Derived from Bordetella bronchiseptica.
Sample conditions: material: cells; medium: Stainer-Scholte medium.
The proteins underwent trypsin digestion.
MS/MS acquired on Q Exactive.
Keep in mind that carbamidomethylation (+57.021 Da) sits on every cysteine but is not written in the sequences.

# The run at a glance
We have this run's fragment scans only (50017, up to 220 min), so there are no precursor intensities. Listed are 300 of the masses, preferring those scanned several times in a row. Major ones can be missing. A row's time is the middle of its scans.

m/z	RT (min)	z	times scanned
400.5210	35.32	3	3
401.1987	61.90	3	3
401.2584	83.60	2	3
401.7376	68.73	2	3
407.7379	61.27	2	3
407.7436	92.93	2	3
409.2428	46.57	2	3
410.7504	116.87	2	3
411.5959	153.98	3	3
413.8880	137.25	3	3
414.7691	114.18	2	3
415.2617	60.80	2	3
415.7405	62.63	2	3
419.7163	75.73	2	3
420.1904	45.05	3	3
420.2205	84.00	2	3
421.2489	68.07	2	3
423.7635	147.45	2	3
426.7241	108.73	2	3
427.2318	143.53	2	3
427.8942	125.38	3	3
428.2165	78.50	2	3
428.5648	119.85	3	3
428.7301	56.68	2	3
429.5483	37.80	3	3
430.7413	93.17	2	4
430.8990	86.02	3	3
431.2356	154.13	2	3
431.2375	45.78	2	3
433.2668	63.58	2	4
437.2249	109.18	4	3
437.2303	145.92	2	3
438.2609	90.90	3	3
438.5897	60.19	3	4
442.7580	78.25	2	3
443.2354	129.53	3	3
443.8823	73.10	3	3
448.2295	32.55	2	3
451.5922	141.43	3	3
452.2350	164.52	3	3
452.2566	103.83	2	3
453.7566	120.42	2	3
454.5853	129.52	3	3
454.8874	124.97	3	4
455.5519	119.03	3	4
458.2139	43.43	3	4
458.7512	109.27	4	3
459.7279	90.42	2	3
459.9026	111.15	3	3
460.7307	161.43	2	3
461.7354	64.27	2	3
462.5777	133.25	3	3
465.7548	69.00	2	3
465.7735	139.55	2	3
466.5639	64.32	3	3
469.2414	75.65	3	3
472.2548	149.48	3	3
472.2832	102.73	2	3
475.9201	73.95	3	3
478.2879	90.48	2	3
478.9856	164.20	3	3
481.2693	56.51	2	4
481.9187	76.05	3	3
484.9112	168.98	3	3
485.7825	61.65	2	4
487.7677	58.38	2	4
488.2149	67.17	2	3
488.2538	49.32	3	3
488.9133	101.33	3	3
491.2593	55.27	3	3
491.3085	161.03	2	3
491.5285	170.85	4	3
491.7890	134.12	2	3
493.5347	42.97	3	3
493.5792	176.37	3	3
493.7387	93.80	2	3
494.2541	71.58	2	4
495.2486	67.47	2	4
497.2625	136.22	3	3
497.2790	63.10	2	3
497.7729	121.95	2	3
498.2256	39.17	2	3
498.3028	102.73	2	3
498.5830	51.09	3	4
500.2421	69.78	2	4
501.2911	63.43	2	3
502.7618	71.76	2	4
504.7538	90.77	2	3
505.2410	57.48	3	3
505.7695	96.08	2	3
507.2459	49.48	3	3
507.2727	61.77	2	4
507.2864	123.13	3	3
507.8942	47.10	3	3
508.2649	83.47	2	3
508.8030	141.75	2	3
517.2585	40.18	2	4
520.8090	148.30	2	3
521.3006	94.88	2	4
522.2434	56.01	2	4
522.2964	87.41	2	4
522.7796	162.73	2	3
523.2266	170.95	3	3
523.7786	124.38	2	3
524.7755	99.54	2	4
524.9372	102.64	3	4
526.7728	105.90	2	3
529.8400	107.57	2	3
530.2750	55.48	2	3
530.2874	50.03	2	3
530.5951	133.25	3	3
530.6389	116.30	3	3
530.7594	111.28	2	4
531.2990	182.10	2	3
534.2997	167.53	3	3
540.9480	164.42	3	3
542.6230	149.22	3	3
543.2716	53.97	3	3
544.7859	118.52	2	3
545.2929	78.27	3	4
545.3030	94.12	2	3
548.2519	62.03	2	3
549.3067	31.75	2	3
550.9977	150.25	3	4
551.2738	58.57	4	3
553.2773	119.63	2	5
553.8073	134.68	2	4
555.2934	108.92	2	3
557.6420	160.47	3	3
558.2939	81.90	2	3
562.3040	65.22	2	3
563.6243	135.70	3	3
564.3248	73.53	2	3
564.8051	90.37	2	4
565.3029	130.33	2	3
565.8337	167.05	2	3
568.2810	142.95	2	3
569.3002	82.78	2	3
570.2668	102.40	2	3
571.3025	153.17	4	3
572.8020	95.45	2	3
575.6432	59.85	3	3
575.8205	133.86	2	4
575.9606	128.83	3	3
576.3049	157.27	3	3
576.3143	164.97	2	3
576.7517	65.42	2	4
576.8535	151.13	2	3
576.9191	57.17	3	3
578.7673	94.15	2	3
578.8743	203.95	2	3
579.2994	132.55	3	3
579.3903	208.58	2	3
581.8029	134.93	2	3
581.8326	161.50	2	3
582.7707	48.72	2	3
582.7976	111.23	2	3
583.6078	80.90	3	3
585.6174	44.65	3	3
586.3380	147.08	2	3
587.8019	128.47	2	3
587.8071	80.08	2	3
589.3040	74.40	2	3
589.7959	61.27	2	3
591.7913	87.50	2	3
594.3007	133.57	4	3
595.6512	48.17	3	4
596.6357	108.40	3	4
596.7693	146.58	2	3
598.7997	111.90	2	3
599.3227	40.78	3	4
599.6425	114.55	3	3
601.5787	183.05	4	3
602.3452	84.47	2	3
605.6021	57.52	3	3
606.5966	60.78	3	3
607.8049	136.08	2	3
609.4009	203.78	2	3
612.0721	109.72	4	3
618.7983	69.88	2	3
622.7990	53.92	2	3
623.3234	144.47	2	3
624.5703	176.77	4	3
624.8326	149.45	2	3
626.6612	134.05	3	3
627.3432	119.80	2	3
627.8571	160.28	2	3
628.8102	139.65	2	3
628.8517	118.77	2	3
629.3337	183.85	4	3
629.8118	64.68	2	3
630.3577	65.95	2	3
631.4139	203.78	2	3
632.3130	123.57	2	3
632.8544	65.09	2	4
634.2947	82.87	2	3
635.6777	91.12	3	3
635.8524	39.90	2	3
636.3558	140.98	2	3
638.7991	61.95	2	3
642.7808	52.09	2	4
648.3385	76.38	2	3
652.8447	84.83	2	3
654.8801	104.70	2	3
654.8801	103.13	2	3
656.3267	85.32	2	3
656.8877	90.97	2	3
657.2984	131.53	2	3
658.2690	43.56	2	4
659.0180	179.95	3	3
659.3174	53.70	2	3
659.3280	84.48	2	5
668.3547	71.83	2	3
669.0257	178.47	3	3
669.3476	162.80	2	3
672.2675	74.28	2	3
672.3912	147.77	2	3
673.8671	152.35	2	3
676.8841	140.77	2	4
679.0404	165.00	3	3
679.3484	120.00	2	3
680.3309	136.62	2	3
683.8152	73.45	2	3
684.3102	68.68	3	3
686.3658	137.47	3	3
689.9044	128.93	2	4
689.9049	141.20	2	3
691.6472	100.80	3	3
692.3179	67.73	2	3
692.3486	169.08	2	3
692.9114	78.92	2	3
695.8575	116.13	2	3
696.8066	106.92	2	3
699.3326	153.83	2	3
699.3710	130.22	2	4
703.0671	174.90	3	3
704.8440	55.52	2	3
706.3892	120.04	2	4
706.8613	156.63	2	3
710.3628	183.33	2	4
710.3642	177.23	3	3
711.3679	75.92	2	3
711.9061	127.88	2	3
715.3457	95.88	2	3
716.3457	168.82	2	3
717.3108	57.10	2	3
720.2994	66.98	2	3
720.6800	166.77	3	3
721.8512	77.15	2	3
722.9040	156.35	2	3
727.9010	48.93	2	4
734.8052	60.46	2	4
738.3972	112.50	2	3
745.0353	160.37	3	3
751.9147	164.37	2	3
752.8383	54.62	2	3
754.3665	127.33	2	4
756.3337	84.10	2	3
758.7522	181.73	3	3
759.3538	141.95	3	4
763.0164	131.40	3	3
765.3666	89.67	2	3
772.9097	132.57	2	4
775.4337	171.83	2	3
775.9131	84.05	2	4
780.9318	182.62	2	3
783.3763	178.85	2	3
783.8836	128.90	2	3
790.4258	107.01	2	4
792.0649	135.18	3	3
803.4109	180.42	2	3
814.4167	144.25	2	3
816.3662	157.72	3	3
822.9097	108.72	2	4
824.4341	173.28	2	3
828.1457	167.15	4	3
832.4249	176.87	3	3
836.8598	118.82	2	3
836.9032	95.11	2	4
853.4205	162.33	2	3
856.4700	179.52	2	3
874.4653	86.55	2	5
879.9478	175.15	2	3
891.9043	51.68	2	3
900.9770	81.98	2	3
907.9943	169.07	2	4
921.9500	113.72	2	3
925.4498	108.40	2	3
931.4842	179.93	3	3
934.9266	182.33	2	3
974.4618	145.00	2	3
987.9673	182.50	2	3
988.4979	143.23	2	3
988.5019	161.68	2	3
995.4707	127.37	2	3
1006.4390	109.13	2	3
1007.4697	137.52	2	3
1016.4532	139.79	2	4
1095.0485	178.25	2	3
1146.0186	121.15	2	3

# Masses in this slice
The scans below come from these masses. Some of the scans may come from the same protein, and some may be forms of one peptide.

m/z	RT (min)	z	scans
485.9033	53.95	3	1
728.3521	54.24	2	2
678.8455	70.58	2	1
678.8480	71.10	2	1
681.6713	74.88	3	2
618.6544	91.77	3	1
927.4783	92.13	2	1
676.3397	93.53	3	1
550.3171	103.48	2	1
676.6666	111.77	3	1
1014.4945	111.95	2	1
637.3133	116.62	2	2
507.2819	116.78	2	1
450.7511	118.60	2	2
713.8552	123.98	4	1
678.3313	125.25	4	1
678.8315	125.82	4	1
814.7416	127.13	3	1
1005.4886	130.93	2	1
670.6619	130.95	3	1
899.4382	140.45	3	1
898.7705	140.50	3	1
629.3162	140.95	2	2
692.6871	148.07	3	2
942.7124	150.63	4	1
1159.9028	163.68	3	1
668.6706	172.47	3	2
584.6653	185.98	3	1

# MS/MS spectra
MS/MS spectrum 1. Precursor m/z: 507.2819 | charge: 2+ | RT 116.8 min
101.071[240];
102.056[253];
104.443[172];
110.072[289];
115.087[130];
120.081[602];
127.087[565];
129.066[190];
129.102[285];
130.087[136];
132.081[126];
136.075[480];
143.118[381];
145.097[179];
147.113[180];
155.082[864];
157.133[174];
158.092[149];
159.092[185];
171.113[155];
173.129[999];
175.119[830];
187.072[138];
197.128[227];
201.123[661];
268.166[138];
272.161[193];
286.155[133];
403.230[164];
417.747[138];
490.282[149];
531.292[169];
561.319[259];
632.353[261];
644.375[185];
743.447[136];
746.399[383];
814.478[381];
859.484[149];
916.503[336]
Call: PGLNAAMLAR
Confidence: 99%
Annotation:
* 127.087 = a2
* 155.082 = b2
* 158.092 = y1-NH3
* 175.119 = y1
* 268.166 = b3
* 490.282 = y4
* 561.319 = y5
* 632.353 = y6
* 746.399 = y7
* 859.484 = y8
* 916.503 = y9

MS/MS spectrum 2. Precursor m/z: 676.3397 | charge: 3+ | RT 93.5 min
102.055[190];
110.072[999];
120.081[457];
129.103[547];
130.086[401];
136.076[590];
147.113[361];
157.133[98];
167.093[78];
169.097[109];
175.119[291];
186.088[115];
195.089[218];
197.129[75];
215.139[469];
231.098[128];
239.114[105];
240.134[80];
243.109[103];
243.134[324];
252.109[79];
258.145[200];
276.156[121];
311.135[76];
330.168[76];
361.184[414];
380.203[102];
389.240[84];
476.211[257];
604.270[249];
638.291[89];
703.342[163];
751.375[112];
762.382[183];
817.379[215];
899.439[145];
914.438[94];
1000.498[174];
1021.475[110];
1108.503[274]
Call: VNGHTEIYITHNQMLEK
Confidence: 99%
Annotation:
* 102.055 = immonium E
* 110.072 = immonium H
* 129.103 = y1-H2O
* 130.086 = y1-NH3
* 136.076 = immonium Y
* 147.113 = y1
* 167.093 = int. GH-CO
* 195.089 = int. GH
* 197.129 = int. IT-H2O
* 215.139 = int. IT
* 231.098 = int. TE
* 239.114 = int. HT
* 243.109 = int. NQ
* 243.134 = int. EI
* 252.109 = int. HN
* 258.145 = y2-H2O
* 276.156 = y2
* 311.135 = b6-NH3^2+
* 389.240 = y3
* 638.291 = b6
* 751.375 = b7
* 762.382 = y6
* 899.439 = y7
* 914.438 = b8
* 1000.498 = y8

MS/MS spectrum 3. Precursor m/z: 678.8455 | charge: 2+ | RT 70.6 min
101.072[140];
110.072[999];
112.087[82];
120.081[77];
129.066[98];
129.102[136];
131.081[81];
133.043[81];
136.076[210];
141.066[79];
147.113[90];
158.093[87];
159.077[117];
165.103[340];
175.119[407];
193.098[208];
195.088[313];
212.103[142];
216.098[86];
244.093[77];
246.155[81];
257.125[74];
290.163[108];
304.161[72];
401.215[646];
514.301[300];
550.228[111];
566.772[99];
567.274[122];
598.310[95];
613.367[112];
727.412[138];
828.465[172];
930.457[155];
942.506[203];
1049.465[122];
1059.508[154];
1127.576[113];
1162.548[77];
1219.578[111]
Call: ASAGQNTNVLPER
Confidence: 99%
Annotation:
* 101.072 = immonium Q
* 112.087 = immonium R-NH3
* 131.081 = a2
* 141.066 = b2-H2O
* 158.093 = y1-NH3
* 159.077 = b2
* 175.119 = y1
* 212.103 = b3-H2O
* 216.098 = int. SAG
* 257.125 = int. AGQ
* 304.161 = y2
* 401.215 = y3
* 514.301 = y4
* 613.367 = y5
* 727.412 = y6
* 828.465 = y7
* 942.506 = y8
* 1127.576 = y10

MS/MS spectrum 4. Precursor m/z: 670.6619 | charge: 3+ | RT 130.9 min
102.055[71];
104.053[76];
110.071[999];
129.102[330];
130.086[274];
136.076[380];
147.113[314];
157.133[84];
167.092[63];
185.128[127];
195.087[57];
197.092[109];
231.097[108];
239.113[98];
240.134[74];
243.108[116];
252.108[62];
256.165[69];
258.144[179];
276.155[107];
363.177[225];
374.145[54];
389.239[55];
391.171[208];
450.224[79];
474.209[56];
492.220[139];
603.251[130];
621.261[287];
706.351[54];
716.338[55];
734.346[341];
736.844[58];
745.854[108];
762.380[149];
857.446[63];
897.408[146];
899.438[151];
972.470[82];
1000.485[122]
Relative to scan 2, this peptide measures about 17.03 Da lighter. Shared peaks include scan 2's y1, y2, y3, y6, y7 and y8. Moved by the same mass: that scan's b6 to 621.261, b7 to 734.346, b8 to 897.408.
Call: VN[Ammonia-loss]GHTEIYITHNQMLEK
Confidence: 70%
Annotation:
* 102.055 = immonium E
* 104.053 = immonium M
* 110.071 = immonium H
* 129.102 = y1-H2O
* 130.086 = y1-NH3
* 136.076 = immonium Y
* 147.113 = y1
* 167.092 = int. GH-CO
* 195.087 = int. GH
* 197.092 = b2
* 231.097 = int. TE
* 239.113 = int. HT
* 243.108 = int. NQ
* 252.108 = int. HN
* 258.144 = y2-H2O
* 276.155 = y2
* 363.177 = a4
* 374.145 = b4-NH3
* 389.239 = y3
* 391.171 = b4
* 450.224 = y7^2+
* 474.209 = b5-H2O
* 492.220 = b5
* 603.251 = b6-H2O
* 621.261 = b6
* 706.351 = a7
* 716.338 = b7-H2O
* 734.346 = b7
* 736.844 = b13-H2O^2+
* 745.854 = b13^2+
* 762.380 = y6
* 897.408 = b8
* 899.438 = y7
* 1000.485 = y8

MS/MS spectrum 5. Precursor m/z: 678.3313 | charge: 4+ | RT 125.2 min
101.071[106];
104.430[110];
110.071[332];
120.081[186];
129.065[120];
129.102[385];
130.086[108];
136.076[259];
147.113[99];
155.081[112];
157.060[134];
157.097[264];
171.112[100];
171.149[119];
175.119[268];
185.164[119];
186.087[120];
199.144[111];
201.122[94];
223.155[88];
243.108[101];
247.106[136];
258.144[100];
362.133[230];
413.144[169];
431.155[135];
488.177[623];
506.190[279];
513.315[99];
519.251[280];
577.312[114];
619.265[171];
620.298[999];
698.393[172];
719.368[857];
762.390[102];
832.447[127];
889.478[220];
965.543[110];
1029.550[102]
Call: VGSDGGQVQWTHGKEDPGLNAAM[Oxidation]LAR
Confidence: 60%
Annotation:
* 101.071 = immonium Q
* 110.071 = immonium H
* 129.102 = a2
* 157.097 = b2
* 175.119 = y1
* 513.315 = y5-CH4SO
* 577.312 = y5
* 698.393 = y7-CH4SO
* 762.390 = y7
* 1029.550 = y10

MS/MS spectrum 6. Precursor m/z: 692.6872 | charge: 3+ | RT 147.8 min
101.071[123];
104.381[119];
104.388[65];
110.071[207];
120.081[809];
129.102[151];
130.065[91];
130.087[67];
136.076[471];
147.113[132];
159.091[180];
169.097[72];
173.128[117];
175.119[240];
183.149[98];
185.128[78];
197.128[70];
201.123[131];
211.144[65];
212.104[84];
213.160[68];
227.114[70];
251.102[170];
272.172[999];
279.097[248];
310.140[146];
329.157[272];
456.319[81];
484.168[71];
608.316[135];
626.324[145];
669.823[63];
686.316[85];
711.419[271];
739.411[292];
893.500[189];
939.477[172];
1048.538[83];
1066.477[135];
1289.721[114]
Call: RGDPLSIPPDLTQANNDPR
Confidence: 90%
Annotation:
* 101.071 = immonium Q
* 175.119 = y1
* 272.172 = y2
* 310.140 = int. PPD
* 329.157 = b3
* 608.316 = b6-H2O
* 626.324 = b6
* 686.316 = y6
* 711.419 = a7
* 739.411 = b7
* 1048.538 = b10

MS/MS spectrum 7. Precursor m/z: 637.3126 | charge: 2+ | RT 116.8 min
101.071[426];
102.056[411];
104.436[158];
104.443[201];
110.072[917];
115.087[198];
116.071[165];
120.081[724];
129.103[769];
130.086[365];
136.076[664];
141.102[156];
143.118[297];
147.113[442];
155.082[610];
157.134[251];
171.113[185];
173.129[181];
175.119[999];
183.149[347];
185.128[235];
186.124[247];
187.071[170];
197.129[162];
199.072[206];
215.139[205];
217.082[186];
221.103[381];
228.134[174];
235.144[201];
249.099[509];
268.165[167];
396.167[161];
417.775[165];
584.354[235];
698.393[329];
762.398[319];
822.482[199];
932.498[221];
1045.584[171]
Call: EDPGLNAAM[Oxidation]LAR
Confidence: 90%
Annotation:
* 102.056 = a1
* 175.119 = y1
* 217.082 = a2
* 584.354 = y6-CH4SO
* 698.393 = y7-CH4SO
* 762.398 = y7
* 932.498 = y9

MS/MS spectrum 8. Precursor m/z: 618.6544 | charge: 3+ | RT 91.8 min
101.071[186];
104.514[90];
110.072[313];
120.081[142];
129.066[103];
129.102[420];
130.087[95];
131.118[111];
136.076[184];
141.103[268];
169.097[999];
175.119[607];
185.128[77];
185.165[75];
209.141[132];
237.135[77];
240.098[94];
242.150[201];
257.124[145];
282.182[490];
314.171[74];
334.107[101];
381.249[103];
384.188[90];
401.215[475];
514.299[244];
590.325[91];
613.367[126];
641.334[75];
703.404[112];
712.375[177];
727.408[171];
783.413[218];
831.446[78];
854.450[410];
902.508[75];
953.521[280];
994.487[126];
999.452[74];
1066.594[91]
Relative to scan 3, the neutral mass is about 497.26 Da heavier. The peaks in common include that scan's y1, y3, y4, y5 and y6.
Call: LQQQASAGQNTNVLPER
Confidence: 90%
Annotation:
* 101.071 = immonium Q
* 175.119 = y1
* 242.150 = b2
* 257.124 = int. AGQ
* 384.188 = y3-NH3
* 401.215 = y3
* 514.299 = y4
* 613.367 = y5
* 727.408 = y6

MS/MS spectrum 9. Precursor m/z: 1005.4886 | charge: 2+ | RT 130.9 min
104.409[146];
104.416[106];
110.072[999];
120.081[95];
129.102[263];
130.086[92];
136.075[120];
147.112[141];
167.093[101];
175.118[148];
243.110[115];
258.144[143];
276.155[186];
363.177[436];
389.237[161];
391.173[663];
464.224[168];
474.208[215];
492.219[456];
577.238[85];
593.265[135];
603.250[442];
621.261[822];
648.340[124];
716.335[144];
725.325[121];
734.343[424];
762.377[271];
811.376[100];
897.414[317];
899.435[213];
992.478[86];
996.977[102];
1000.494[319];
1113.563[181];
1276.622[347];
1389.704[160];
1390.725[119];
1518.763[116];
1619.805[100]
Compared with scan 2, the neutral mass is about 17.03 Da lighter. Recurring here: that scan's y1, y2, y3, y6, y7 and y8. Shifted by that mass: that scan's b6 to 621.261, b7 to 734.343, b8 to 897.414.
Call: VN[Ammonia-loss]GHTEIYITHNQMLEK
Confidence: 70%
Annotation:
* 110.072 = immonium H
* 129.102 = y1-H2O
* 130.086 = y1-NH3
* 136.075 = immonium Y
* 147.112 = y1
* 243.110 = int. NQ
* 258.144 = y2-H2O
* 276.155 = y2
* 363.177 = a4
* 389.237 = y3
* 391.173 = b4
* 464.224 = a5
* 474.208 = b5-H2O
* 492.219 = b5
* 593.265 = a6
* 603.250 = b6-H2O
* 621.261 = b6
* 648.340 = y5
* 716.335 = b7-H2O
* 734.343 = b7
* 762.377 = y6
* 811.376 = b14^2+
* 897.414 = b8
* 899.435 = y7
* 992.478 = b9-H2O
* 996.977 = p-NH3^2+
* 1000.494 = y8
* 1113.563 = y9
* 1276.622 = y10
* 1389.704 = y11
* 1518.763 = y12
* 1619.805 = y13

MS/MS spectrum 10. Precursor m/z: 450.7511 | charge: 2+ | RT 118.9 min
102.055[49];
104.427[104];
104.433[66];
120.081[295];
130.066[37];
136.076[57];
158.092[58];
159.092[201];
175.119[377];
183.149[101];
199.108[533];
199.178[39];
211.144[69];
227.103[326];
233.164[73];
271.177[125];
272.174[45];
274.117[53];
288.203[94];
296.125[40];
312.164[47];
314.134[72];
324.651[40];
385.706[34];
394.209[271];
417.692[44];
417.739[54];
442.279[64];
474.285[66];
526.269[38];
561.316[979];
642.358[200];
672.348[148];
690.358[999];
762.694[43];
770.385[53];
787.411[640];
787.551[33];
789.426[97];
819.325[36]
Call: IPESWLR
Confidence: 99%
Annotation:
* 102.055 = immonium E
* 158.092 = y1-NH3
* 159.092 = immonium W
* 175.119 = y1
* 183.149 = a2
* 199.108 = int. PE-CO
* 211.144 = b2
* 227.103 = int. PE
* 271.177 = y2-NH3
* 274.117 = int. SW
* 288.203 = y2
* 296.125 = int. PES-H2O
* 314.134 = int. PES
* 394.209 = y6^2+
* 474.285 = y3
* 561.316 = y4
* 672.348 = y5-H2O
* 690.358 = y5
* 770.385 = y6-NH3
* 787.411 = y6

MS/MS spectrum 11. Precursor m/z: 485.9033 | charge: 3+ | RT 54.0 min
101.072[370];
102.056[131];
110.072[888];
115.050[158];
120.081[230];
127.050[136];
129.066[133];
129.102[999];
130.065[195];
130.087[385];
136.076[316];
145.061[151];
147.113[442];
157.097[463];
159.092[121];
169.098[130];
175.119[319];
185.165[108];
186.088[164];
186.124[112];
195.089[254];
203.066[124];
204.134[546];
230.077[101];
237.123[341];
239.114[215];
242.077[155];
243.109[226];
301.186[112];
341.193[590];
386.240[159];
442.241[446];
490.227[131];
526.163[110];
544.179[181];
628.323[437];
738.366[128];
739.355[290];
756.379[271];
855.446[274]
Call: VGSDGGQVQWTHGK
Confidence: 99%
Annotation:
* 101.072 = immonium Q
* 110.072 = immonium H
* 115.050 = int. GG
* 127.050 = int. GS-H2O
* 129.102 = a2
* 130.087 = y1-NH3
* 145.061 = int. GS
* 147.113 = y1
* 157.097 = b2
* 159.092 = immonium W
* 186.088 = int. GQ
* 186.124 = y2-H2O
* 195.089 = int. HG
* 203.066 = int. SD
* 204.134 = y2
* 230.077 = int. DGG
* 239.114 = int. TH
* 243.109 = int. GGQ
* 341.193 = y3
* 442.241 = y4
* 628.323 = y5
* 738.366 = y6-H2O
* 739.355 = y6-NH3
* 756.379 = y6
* 855.446 = y7

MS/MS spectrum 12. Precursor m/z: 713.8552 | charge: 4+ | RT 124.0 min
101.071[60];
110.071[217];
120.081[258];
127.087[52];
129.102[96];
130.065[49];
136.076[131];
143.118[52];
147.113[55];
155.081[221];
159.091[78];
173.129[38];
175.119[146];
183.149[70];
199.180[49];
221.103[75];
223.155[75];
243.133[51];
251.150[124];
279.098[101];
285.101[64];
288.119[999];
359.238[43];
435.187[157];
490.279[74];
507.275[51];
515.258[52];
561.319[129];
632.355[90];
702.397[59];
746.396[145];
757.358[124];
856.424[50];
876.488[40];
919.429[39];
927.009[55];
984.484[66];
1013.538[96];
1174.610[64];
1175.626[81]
Call: RVGSDGGQVQWTHGKEDPGLNAAMLAR isolated at M+2
Confidence: 90%
Annotation:
* 101.071 = immonium Q
* 110.071 = immonium H
* 120.081 = b2-NH3^2+
* 159.091 = immonium W
* 175.119 = y1
* 359.238 = y3
* 490.279 = y4
* 507.275 = y10^2+
* 515.258 = b5
* 561.319 = y5
* 632.355 = y6
* 746.396 = y7
* 757.358 = b8
* 856.424 = b9
* 919.429 = b17^2+
* 984.484 = b10

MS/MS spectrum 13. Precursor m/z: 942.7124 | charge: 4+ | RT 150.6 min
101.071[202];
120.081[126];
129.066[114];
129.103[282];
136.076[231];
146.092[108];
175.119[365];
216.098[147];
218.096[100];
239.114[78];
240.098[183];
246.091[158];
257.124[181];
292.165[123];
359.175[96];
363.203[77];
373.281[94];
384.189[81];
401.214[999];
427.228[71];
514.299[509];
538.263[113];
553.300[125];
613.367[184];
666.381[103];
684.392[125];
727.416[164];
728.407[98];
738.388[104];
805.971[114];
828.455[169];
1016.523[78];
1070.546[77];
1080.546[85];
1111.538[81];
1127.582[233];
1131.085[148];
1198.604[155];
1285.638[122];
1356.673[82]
Relative to scan 8, this peptide measures about 1913.88 Da heavier. Shared peaks include scan 8's y1, y3, y4, y5 and y6.
Call: YKAPASGTATYSQFQQQGLQQQASAGQNTNVLPER
Confidence: 90%
Annotation:
* 101.071 = immonium Q
* 120.081 = immonium F
* 129.066 = int. AG
* 136.076 = immonium Y
* 175.119 = y1
* 216.098 = int. SQ
* 257.124 = int. QQ
* 292.165 = b2
* 363.203 = b3
* 384.189 = y3-NH3
* 401.214 = y3
* 427.228 = int. QQGL
* 514.299 = y4
* 613.367 = y5
* 727.416 = y6
* 828.455 = y7
* 1070.546 = y9
* 1111.538 = b11
* 1127.582 = y10
* 1198.604 = y11
* 1285.638 = y12
* 1356.673 = y13

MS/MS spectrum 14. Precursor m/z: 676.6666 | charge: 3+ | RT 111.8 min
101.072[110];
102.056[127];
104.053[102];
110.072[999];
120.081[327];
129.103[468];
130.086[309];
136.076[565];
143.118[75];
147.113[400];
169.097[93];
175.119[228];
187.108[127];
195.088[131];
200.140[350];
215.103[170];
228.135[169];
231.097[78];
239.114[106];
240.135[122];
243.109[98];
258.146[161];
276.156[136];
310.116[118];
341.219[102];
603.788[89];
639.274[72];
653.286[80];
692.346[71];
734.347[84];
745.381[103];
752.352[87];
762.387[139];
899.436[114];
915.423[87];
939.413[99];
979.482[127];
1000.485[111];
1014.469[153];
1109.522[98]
Against scan 2, the neutral mass is about 0.98 Da heavier. The peaks in common include that scan's y1, y2, y6, y7 and y8. Moved by the same mass: that scan's b6 to 639.274, b7 to 752.352, b8 to 915.423.
Call: VN[Deamidated]GHTEIYITHNQMLEK
Confidence: 95%
Annotation:
* 101.072 = immonium Q
* 102.056 = immonium E
* 104.053 = immonium M
* 110.072 = immonium H
* 129.103 = y1-H2O
* 130.086 = y1-NH3
* 136.076 = immonium Y
* 147.113 = y1
* 187.108 = a2
* 195.088 = int. GH
* 215.103 = b2
* 231.097 = int. TE
* 239.114 = int. HT
* 243.109 = int. NQ
* 258.146 = y2-H2O
* 276.156 = y2
* 310.116 = int. N[Deamidated]GH
* 639.274 = b6
* 734.347 = b7-H2O
* 752.352 = b7
* 762.387 = y6
* 899.436 = y7
* 915.423 = b8
* 1000.485 = y8

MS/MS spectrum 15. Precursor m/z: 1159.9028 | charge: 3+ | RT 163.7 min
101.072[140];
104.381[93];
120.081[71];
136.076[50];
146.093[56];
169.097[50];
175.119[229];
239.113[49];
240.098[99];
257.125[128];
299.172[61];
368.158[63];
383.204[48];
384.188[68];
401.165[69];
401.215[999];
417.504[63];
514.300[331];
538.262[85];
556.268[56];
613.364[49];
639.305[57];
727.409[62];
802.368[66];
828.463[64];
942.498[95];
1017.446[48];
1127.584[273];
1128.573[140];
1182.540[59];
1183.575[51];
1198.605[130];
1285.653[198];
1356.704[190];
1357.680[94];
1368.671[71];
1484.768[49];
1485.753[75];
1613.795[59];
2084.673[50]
Call: APASGTATYSQFQQQGLQQQASAGQNTNVLPER isolated at M+1
Confidence: 80%
Close rivals: APASGTATYSQFQQQGLQQQ[Deamidated]ASAGQNTNVLPER (10%); APASGTATYSQFQQQGLQQ[Deamidated]QASAGQNTNVLPER (10%)
Annotation for the leading candidate:
* 101.072 = immonium Q
* 120.081 = immonium F
* 136.076 = immonium Y
* 169.097 = b2
* 175.119 = y1
* 257.125 = int. QQ
* 299.172 = int. QGL
* 383.204 = y3-H2O
* 384.188 = b5
* 401.215 = y3
* 514.300 = y4
* 538.262 = b7-H2O
* 556.268 = b7
* 613.364 = y5
* 639.305 = b8-H2O
* 727.409 = y6
* 802.368 = b9-H2O
* 828.463 = y7
* 942.498 = y8
* 1017.446 = b11-H2O
* 1127.584 = y10
* 1182.540 = b12
* 1198.605 = y11
* 1285.653 = y12
* 1356.704 = y13
* 1484.768 = y14

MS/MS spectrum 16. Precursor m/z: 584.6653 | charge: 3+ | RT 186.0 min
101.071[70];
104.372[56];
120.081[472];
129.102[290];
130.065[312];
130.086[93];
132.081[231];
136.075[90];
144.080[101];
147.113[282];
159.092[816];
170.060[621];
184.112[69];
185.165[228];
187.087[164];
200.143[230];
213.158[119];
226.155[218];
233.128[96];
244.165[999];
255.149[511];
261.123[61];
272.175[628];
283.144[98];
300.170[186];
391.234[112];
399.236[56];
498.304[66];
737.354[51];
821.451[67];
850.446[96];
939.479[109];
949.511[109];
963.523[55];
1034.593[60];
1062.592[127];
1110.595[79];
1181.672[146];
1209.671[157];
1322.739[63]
Call: WLVIERPPEQLFPK
Confidence: 90%
Annotation:
* 101.071 = immonium Q
* 120.081 = immonium F
* 129.102 = y1-H2O
* 130.086 = y1-NH3
* 147.113 = y1
* 159.092 = immonium W
* 185.165 = int. LV-CO
* 213.158 = int. LV
* 226.155 = y2-H2O
* 244.165 = y2
* 272.175 = a2
* 300.170 = b2
* 391.234 = y3
* 399.236 = b3
* 498.304 = int. VIER

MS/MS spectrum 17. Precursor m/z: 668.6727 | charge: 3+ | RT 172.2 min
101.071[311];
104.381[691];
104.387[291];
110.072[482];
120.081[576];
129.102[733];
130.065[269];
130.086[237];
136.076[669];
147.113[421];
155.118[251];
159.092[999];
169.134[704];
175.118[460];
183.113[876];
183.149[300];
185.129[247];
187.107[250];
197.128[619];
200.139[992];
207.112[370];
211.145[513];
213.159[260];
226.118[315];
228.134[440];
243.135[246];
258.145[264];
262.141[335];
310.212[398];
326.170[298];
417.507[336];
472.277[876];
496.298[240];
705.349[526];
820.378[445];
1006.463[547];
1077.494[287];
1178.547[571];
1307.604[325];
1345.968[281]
Call: QVLGSVLETAWDSGEREK
Confidence: 90%
Annotation:
* 101.071 = a1
* 129.102 = y1-H2O
* 130.086 = y1-NH3
* 147.113 = y1
* 159.092 = immonium W
* 200.139 = a2
* 228.134 = b2
* 258.145 = y2-H2O
* 705.349 = y6
* 820.378 = y7
* 1006.463 = y8
* 1077.494 = y9
* 1178.547 = y10
* 1307.604 = y11

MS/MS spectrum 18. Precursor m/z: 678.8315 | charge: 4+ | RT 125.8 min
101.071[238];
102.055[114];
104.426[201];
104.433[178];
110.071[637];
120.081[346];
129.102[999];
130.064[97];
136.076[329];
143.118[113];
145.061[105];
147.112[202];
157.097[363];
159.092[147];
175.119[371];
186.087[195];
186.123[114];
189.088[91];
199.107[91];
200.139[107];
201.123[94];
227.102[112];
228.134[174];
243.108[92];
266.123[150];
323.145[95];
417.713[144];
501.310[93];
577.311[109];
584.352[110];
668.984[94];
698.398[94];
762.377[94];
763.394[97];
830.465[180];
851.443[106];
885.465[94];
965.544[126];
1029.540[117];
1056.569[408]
Call: VGSDGGQVQWTHGKEDPGLNAAM[Oxidation]LAR isolated at M+2
Confidence: 50%
Annotation:
* 101.071 = immonium Q
* 102.055 = immonium E
* 110.071 = immonium H
* 129.102 = a2
* 157.097 = b2
* 159.092 = immonium W
* 175.119 = y1
* 243.108 = int. GGQ
* 577.311 = y5
* 584.352 = y6-CH4SO
* 698.398 = y7-CH4SO
* 1029.540 = y10

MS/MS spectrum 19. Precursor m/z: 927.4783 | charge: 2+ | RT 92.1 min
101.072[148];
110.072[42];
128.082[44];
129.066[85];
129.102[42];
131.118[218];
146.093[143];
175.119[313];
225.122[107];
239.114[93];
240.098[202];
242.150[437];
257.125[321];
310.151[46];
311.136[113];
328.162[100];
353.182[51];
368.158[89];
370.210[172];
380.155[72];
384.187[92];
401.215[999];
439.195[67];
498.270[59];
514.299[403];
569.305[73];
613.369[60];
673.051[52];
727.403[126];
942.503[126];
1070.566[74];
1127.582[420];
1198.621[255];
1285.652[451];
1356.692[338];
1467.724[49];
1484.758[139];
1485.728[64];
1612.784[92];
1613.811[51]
Same neutral mass as scan 8, in a different charge state and at about the same time. The peaks in common include scan 8's b2, y1, y3, y4 and y5.
Call: LQQQASAGQNTNVLPER
Confidence: 99%
Annotation:
* 101.072 = immonium Q
* 129.066 = int. AG
* 175.119 = y1
* 225.122 = b2-NH3
* 242.150 = b2
* 257.125 = int. QQ
* 328.162 = int. QQA
* 353.182 = b3-NH3
* 370.210 = b3
* 384.187 = y3-NH3
* 401.215 = y3
* 498.270 = b4
* 514.299 = y4
* 569.305 = b5
* 613.369 = y5
* 942.503 = y8
* 1070.566 = y9
* 1127.582 = y10
* 1198.621 = y11
* 1285.652 = y12
* 1356.692 = y13
* 1467.724 = y14-NH3
* 1484.758 = y14

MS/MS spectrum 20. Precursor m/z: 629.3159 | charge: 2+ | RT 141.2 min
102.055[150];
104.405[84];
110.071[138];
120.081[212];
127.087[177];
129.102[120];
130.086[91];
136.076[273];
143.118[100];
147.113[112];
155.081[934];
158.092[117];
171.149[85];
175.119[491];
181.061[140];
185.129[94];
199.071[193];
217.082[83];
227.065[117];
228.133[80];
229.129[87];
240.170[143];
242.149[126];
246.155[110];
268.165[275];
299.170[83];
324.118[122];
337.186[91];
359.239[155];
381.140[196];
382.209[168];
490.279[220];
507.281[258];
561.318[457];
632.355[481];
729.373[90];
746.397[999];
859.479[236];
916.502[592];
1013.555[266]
Compared with scan 7, the neutral mass is about 15.99 Da lighter. The peaks in common include scan 7's y1. Shifted by that mass: that scan's y7 to 746.397, y9 to 916.502.
Call: EDPGLNAAMLAR
Confidence: 99%
Annotation:
* 102.055 = a1
* 127.087 = int. PG-CO
* 155.081 = int. PG
* 158.092 = y1-NH3
* 175.119 = y1
* 185.129 = int. LA
* 217.082 = a2
* 227.065 = b2-H2O
* 228.133 = int. LN
* 229.129 = y2-NH3
* 246.155 = y2
* 268.165 = int. PGL
* 299.170 = int. LNA
* 324.118 = b3-H2O
* 359.239 = y3
* 381.140 = b4-H2O
* 382.209 = int. PGLN
* 490.279 = y4
* 507.281 = y10^2+
* 561.318 = y5
* 632.355 = y6
* 729.373 = y7-NH3
* 746.397 = y7
* 859.479 = y8
* 916.502 = y9
* 1013.555 = y10

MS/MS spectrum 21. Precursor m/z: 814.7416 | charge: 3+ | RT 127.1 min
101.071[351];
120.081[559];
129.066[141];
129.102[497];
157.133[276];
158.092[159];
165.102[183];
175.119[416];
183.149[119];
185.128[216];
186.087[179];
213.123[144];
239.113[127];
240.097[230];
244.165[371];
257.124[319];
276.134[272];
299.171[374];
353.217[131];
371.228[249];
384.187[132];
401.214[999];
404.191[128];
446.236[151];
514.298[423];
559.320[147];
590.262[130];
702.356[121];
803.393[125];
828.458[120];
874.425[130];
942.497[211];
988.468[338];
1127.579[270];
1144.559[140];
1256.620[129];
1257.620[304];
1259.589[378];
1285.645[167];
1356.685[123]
Compared with scan 19, this peptide measures about 588.26 Da heavier. Recurring here: that scan's y1, y3, y4, y8, y10, y12 and y13.
Call: FQQQGLQQQASAGQNTNVLPER
Confidence: 99%
Annotation:
* 101.071 = immonium Q
* 120.081 = immonium F
* 129.066 = int. AG
* 158.092 = y1-NH3
* 175.119 = y1
* 186.087 = int. QG
* 257.124 = int. QQ
* 276.134 = b2
* 299.171 = int. QGL
* 384.187 = y3-NH3
* 401.214 = y3
* 404.191 = b3
* 514.298 = y4
* 702.356 = b6
* 828.458 = y7
* 942.497 = y8
* 1127.579 = y10
* 1285.645 = y12
* 1356.685 = y13

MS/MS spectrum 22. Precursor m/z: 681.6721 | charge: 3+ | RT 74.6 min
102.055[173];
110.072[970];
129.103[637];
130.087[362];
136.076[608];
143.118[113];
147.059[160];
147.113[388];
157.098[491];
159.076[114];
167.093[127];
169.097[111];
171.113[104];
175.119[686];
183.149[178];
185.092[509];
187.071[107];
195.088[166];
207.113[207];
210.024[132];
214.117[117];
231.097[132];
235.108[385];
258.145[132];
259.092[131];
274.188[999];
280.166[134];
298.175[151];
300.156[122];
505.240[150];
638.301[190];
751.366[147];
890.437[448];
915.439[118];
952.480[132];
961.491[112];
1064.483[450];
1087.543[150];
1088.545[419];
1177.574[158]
Relative to scan 2, the neutral mass is about 16.00 Da heavier. The peaks in common include that scan's b6, b7 and y1. Shifted by that mass: that scan's y7 to 915.439.
Call: VNGHTEIYITHNQM[Oxidation]LEK
Confidence: 90%
Annotation:
* 102.055 = immonium E
* 110.072 = immonium H
* 129.103 = y1-H2O
* 130.087 = y1-NH3
* 136.076 = immonium Y
* 147.113 = y1
* 214.117 = b2
* 258.145 = y2-H2O
* 638.301 = b6
* 751.366 = b7
* 915.439 = y7
* 952.480 = y8-CH4SO

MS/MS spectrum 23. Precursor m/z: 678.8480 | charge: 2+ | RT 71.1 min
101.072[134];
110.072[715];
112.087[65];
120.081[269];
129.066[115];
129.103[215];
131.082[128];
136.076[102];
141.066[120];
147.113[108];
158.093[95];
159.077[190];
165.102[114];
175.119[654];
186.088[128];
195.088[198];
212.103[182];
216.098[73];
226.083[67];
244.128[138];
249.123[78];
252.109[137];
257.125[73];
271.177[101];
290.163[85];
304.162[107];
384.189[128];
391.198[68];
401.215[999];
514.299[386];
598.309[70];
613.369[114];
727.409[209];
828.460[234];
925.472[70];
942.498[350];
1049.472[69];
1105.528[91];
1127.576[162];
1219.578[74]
Same precursor as scan 3. The peaks in common include scan 3's y2, y3, y4, y5, y6, y7, y8 and y10.
Call: ASAGQNTNVLPER
Confidence: 99%
Annotation:
* 101.072 = immonium Q
* 112.087 = immonium R-NH3
* 129.066 = int. AG
* 131.082 = a2
* 141.066 = b2-H2O
* 158.093 = y1-NH3
* 159.077 = b2
* 175.119 = y1
* 186.088 = int. GQ
* 212.103 = b3-H2O
* 216.098 = int. NT
* 257.125 = int. AGQ
* 304.162 = y2
* 384.189 = y3-NH3
* 401.215 = y3
* 514.299 = y4
* 613.369 = y5
* 727.409 = y6
* 828.460 = y7
* 925.472 = y8-NH3
* 942.498 = y8
* 1127.576 = y10

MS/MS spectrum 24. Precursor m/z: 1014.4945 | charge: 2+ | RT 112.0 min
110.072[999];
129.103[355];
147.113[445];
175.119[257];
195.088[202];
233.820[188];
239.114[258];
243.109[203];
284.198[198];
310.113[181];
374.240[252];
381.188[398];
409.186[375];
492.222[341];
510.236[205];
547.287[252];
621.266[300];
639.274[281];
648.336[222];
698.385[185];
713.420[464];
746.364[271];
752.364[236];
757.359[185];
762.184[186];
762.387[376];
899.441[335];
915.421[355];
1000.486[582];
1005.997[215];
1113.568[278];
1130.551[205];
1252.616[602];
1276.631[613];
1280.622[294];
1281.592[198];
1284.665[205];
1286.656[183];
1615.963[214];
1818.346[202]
Same neutral mass as scan 14, in a different charge state and at about the same time. The peaks in common include scan 14's b6, b7, b8, y1, y6, y7 and y8.
Call: VN[Deamidated]GHTEIYITHNQMLEK
Confidence: 95%
Annotation:
* 110.072 = immonium H
* 129.103 = y1-H2O
* 147.113 = y1
* 195.088 = int. GH
* 239.114 = int. HT
* 243.109 = int. NQ
* 310.113 = int. N[Deamidated]GH
* 381.188 = a4
* 409.186 = b4
* 492.222 = b5-H2O
* 510.236 = b5
* 621.266 = b6-H2O
* 639.274 = b6
* 648.336 = y5
* 752.364 = b7
* 762.387 = y6
* 899.441 = y7
* 915.421 = b8
* 1000.486 = y8
* 1005.997 = p-NH3^2+
* 1113.568 = y9
* 1276.631 = y10

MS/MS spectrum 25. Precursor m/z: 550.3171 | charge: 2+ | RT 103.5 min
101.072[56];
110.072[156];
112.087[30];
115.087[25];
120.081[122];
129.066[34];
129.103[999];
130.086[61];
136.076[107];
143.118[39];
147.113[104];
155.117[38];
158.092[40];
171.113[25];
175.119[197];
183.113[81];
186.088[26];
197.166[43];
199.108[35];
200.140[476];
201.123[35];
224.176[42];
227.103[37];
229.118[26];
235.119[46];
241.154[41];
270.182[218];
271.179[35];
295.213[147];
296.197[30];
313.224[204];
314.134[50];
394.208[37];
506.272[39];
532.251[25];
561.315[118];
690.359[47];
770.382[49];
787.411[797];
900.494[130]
Against scan 10, the neutral mass is about 199.13 Da heavier. The peaks in common include scan 10's y1, y4, y5, y6 and y6^2+.
Call: AKIPESWLR
Confidence: 99%
Annotation:
* 112.087 = immonium R-NH3
* 158.092 = y1-NH3
* 175.119 = y1
* 183.113 = b2-NH3
* 199.108 = int. PE-CO
* 200.140 = b2
* 227.103 = int. PE
* 271.179 = y2-NH3
* 295.213 = b3-H2O
* 296.197 = b3-NH3
* 313.224 = b3
* 314.134 = int. PES
* 394.208 = y6^2+
* 561.315 = y4
* 690.359 = y5
* 770.382 = y6-NH3
* 787.411 = y6
* 900.494 = y7

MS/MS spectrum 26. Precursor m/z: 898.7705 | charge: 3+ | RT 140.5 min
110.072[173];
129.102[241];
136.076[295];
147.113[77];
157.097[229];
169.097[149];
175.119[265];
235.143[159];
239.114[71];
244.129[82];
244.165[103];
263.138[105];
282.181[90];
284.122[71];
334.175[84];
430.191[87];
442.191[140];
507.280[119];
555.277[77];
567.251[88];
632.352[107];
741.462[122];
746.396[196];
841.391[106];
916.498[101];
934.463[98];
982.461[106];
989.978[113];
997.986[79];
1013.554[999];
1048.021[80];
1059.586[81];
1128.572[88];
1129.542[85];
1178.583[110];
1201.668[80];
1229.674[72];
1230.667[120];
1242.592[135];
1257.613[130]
Relative to scan 20, this peptide measures about 1436.67 Da heavier. Recurring here: scan 20's y1, y6, y7, y9, y10 and y10^2+.
Call: VGSDGGQVQWTHGKEDPGLNAAMLAR
Confidence: 90%
Annotation:
* 110.072 = immonium H
* 129.102 = a2
* 157.097 = b2
* 175.119 = y1
* 239.114 = int. TH
* 244.129 = b3
* 430.191 = int. GKED
* 507.280 = y10^2+
* 632.352 = y6
* 746.396 = y7
* 841.391 = b16^2+
* 916.498 = y9
* 997.986 = y18^2+
* 1013.554 = y10
* 1128.572 = y11
* 1257.613 = y12

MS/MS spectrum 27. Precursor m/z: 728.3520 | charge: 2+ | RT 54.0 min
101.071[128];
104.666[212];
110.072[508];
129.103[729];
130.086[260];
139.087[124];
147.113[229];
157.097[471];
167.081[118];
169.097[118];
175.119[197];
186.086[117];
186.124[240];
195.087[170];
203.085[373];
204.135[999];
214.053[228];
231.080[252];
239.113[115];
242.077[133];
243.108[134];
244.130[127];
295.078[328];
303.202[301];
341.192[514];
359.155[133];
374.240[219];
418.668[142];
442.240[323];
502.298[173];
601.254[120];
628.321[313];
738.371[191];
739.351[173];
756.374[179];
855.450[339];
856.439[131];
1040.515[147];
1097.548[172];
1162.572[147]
The same neutral mass as scan 11, in a different charge state and at about the same time. Recurring here: scan 11's b2, y1, y2, y3, y4, y5, y6 and y7.
Call: VGSDGGQVQWTHGK
Confidence: 99%
Annotation:
* 101.071 = immonium Q
* 110.072 = immonium H
* 129.103 = a2
* 130.086 = y1-NH3
* 139.087 = b2-H2O
* 147.113 = y1
* 157.097 = b2
* 186.086 = int. GQ
* 186.124 = y2-H2O
* 195.087 = int. HG
* 204.135 = y2
* 239.113 = int. TH
* 243.108 = int. GGQ
* 244.130 = b3
* 341.192 = y3
* 359.155 = b4
* 442.240 = y4
* 601.254 = b7
* 628.321 = y5
* 738.371 = y6-H2O
* 739.351 = y6-NH3
* 756.374 = y6
* 855.450 = y7
* 1040.515 = y9
* 1097.548 = y10
Another precursor seems to contribute: M[Oxidation]M[Oxidation]TSDTQQGAAVGK, 2+, precursor 728.82. Ions: b2 295.078, y3 303.202, y4 374.240, y6 502.298, y12 1162.572

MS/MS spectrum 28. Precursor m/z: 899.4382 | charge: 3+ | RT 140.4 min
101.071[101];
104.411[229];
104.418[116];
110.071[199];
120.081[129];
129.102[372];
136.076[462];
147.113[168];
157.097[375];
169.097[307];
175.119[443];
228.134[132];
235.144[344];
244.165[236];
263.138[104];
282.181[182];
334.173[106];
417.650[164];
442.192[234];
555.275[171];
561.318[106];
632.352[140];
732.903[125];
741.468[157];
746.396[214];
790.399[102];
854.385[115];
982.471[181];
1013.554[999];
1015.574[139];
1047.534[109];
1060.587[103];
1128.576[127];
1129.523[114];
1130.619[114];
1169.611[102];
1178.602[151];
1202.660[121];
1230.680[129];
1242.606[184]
Call: VGSDGGQVQWTHGKEDPGLNAAMLAR isolated at M+2
Confidence: 75%
Close rivals: VGSDGGQ[Deamidated]VQWTHGKEDPGLNAAMLAR isolated at M+1 (15%)
Annotation for the leading candidate:
* 101.071 = immonium Q
* 110.071 = immonium H
* 129.102 = a2
* 157.097 = b2
* 175.119 = y1
* 561.318 = y5
* 632.352 = y6
* 746.396 = y7
* 790.399 = y15^2+
* 1013.554 = y10
* 1047.534 = y19^2+
* 1128.576 = y11

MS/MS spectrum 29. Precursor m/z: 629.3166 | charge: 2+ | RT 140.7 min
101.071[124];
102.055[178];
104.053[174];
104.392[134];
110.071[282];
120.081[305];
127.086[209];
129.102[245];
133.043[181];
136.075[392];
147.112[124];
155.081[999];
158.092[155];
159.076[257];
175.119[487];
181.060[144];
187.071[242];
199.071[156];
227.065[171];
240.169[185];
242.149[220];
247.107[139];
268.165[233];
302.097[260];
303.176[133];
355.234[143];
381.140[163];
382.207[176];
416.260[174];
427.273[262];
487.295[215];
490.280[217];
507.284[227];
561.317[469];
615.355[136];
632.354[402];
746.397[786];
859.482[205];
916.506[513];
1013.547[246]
The same precursor as scan 20. Recurring here: scan 20's y4, y5, y6, y7, y8, y9, y10 and y10^2+.
Call: EDPGLNAAMLAR
Confidence: 99%
Annotation:
* 102.055 = a1
* 104.053 = immonium M
* 127.086 = int. PG-CO
* 155.081 = int. PG
* 158.092 = y1-NH3
* 175.119 = y1
* 227.065 = b2-H2O
* 268.165 = int. PGL
* 381.140 = b4-H2O
* 382.207 = int. PGLN
* 490.280 = y4
* 507.284 = y10^2+
* 561.317 = y5
* 632.354 = y6
* 746.397 = y7
* 859.482 = y8
* 916.506 = y9
* 1013.547 = y10

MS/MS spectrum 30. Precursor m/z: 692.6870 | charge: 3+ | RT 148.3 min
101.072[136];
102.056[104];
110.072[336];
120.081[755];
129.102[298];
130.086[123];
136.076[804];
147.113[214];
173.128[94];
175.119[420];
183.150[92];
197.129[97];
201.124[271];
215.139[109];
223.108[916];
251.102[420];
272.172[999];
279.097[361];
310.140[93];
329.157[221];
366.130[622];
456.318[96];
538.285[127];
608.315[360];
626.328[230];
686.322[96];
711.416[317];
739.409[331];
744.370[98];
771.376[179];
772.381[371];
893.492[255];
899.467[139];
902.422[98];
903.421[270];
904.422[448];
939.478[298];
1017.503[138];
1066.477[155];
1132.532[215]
The same precursor as scan 6. Recurring here: that scan's b3, b6, b7, y1, y2 and y6.
Call: RGDPLSIPPDLTQANNDPR
Confidence: 90%
Annotation:
* 101.072 = immonium Q
* 175.119 = y1
* 272.172 = y2
* 310.140 = int. PPD
* 329.157 = b3
* 608.315 = b6-H2O
* 626.328 = b6
* 686.322 = y6
* 711.416 = a7
* 739.409 = b7

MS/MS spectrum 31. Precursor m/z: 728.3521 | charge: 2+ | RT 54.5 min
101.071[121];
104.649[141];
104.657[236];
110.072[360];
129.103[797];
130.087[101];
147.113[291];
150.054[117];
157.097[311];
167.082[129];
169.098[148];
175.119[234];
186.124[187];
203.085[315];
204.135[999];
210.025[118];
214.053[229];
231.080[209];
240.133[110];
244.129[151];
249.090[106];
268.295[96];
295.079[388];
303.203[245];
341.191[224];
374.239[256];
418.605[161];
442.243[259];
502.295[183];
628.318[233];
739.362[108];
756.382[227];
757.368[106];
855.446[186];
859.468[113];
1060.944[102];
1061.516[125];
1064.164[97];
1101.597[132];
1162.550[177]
Same precursor as scan 27. Recurring here: that scan's b3, y1, y2, y3, y4, y5, y6 and y7.
Call: VGSDGGQVQWTHGK
Confidence: 99%
Annotation:
* 101.071 = immonium Q
* 110.072 = immonium H
* 129.103 = a2
* 130.087 = y1-NH3
* 147.113 = y1
* 157.097 = b2
* 186.124 = y2-H2O
* 204.135 = y2
* 244.129 = b3
* 341.191 = y3
* 442.243 = y4
* 628.318 = y5
* 739.362 = y6-NH3
* 756.382 = y6
* 855.446 = y7
Another precursor seems to contribute: M[Oxidation]M[Oxidation]TSDTQQGAAVGK, 2+, precursor 728.82. Ions: b2 295.079, y3 303.203, y4 374.239, y6 502.295, y9 859.468, y11 1061.516

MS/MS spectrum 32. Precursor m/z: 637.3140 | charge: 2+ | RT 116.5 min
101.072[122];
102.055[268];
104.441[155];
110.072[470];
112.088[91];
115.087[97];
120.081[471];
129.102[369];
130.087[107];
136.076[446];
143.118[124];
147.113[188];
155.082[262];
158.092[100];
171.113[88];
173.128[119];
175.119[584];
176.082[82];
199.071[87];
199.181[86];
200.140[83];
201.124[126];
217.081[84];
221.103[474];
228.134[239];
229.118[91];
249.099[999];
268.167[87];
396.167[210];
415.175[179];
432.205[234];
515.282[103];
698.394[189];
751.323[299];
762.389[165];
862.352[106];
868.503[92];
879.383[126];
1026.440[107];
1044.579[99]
Compared with scan 29, the neutral mass is about 15.99 Da heavier. Recurring here: that scan's y1. Moved by the same mass, divided by the ion's charge: that scan's y7 to 762.389, y10^2+ to 515.282.
Call: EDPGLNAAM[Oxidation]LAR
Confidence: 90%
Annotation:
* 102.055 = a1
* 112.088 = immonium R-NH3
* 158.092 = y1-NH3
* 175.119 = y1
* 217.081 = a2
* 515.282 = y10^2+
* 698.394 = y7-CH4SO
* 751.323 = b8-NH3
* 762.389 = y7
* 868.503 = y9-CH4SO

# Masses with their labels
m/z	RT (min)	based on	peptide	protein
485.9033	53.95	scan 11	VGSDGGQVQWTHGK	Lipoprotein (A0A0H3LQ47)
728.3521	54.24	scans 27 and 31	VGSDGGQVQWTHGK	Lipoprotein (A0A0H3LQ47)
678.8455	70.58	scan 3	ASAGQNTNVLPER	Lipoprotein (A0A0H3LQ47)
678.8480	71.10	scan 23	ASAGQNTNVLPER	Lipoprotein (A0A0H3LQ47)
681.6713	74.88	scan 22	VNGHTEIYITHNQM[Oxidation]LEK	Lipoprotein (A0A0H3LQ47)
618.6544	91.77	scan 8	LQQQASAGQNTNVLPER	Lipoprotein (A0A0H3LQ47)
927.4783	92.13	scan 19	LQQQASAGQNTNVLPER	Lipoprotein (A0A0H3LQ47)
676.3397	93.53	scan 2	VNGHTEIYITHNQMLEK	Lipoprotein (A0A0H3LQ47)
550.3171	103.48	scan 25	AKIPESWLR	Lipoprotein (A0A0H3LQ47)
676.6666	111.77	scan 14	VN[Deamidated]GHTEIYITHNQMLEK	Lipoprotein (A0A0H3LQ47)
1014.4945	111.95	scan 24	VN[Deamidated]GHTEIYITHNQMLEK	Lipoprotein (A0A0H3LQ47)
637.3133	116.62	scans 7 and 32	EDPGLNAAM[Oxidation]LAR	Lipoprotein (A0A0H3LQ47)
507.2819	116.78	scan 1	PGLNAAMLAR	Lipoprotein (A0A0H3LQ47)
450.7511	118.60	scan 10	IPESWLR	Lipoprotein (A0A0H3LQ47)
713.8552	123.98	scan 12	RVGSDGGQVQWTHGKEDPGLNAAMLAR isolated at M+2	Lipoprotein (A0A0H3LQ47)
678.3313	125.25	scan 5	VGSDGGQVQWTHGKEDPGLNAAM[Oxidation]LAR (uncertain)	Lipoprotein (A0A0H3LQ47), if the peptide is right
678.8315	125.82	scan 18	VGSDGGQVQWTHGKEDPGLNAAM[Oxidation]LAR isolated at M+2 (only a guess)	Lipoprotein (A0A0H3LQ47), if the peptide is right
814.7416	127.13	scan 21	FQQQGLQQQASAGQNTNVLPER	Lipoprotein (A0A0H3LQ47)
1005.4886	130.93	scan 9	VN[Ammonia-loss]GHTEIYITHNQMLEK (uncertain)	Lipoprotein (A0A0H3LQ47), if the peptide is right
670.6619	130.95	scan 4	VN[Ammonia-loss]GHTEIYITHNQMLEK (uncertain)	Lipoprotein (A0A0H3LQ47), if the peptide is right
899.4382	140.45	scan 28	VGSDGGQVQWTHGKEDPGLNAAMLAR isolated at M+2 (uncertain)	Lipoprotein (A0A0H3LQ47)
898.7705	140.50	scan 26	VGSDGGQVQWTHGKEDPGLNAAMLAR	Lipoprotein (A0A0H3LQ47)
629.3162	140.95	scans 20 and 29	EDPGLNAAMLAR	Lipoprotein (A0A0H3LQ47)
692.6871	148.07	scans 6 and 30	RGDPLSIPPDLTQANNDPR	Lipoprotein (A0A0H3LQ47)
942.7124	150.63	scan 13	YKAPASGTATYSQFQQQGLQQQASAGQNTNVLPER	Lipoprotein (A0A0H3LQ47)
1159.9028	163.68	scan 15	APASGTATYSQFQQQGLQQQASAGQNTNVLPER isolated at M+1 (uncertain)	Lipoprotein (A0A0H3LQ47)
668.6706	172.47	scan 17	QVLGSVLETAWDSGEREK	Lipoprotein (A0A0H3LQ47)
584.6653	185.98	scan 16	WLVIERPPEQLFPK	Lipoprotein (A0A0H3LQ47)

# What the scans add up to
- Scans 1, 2, 3, 6, 7, 8, 10, 11, 12, 13, 14, 15, 16, 17, 19, 20, 21, 22, 23, 24, 25, 26, 27, 28, 29, 30, 31 and 32: 16 peptides of Lipoprotein (BB1657, A0A0H3LQ47). These scans cover residues 42-95, 108-121, 152-178 and 186-229 of its 375 residues. Scans 4, 5, 9 and 18 may belong here too.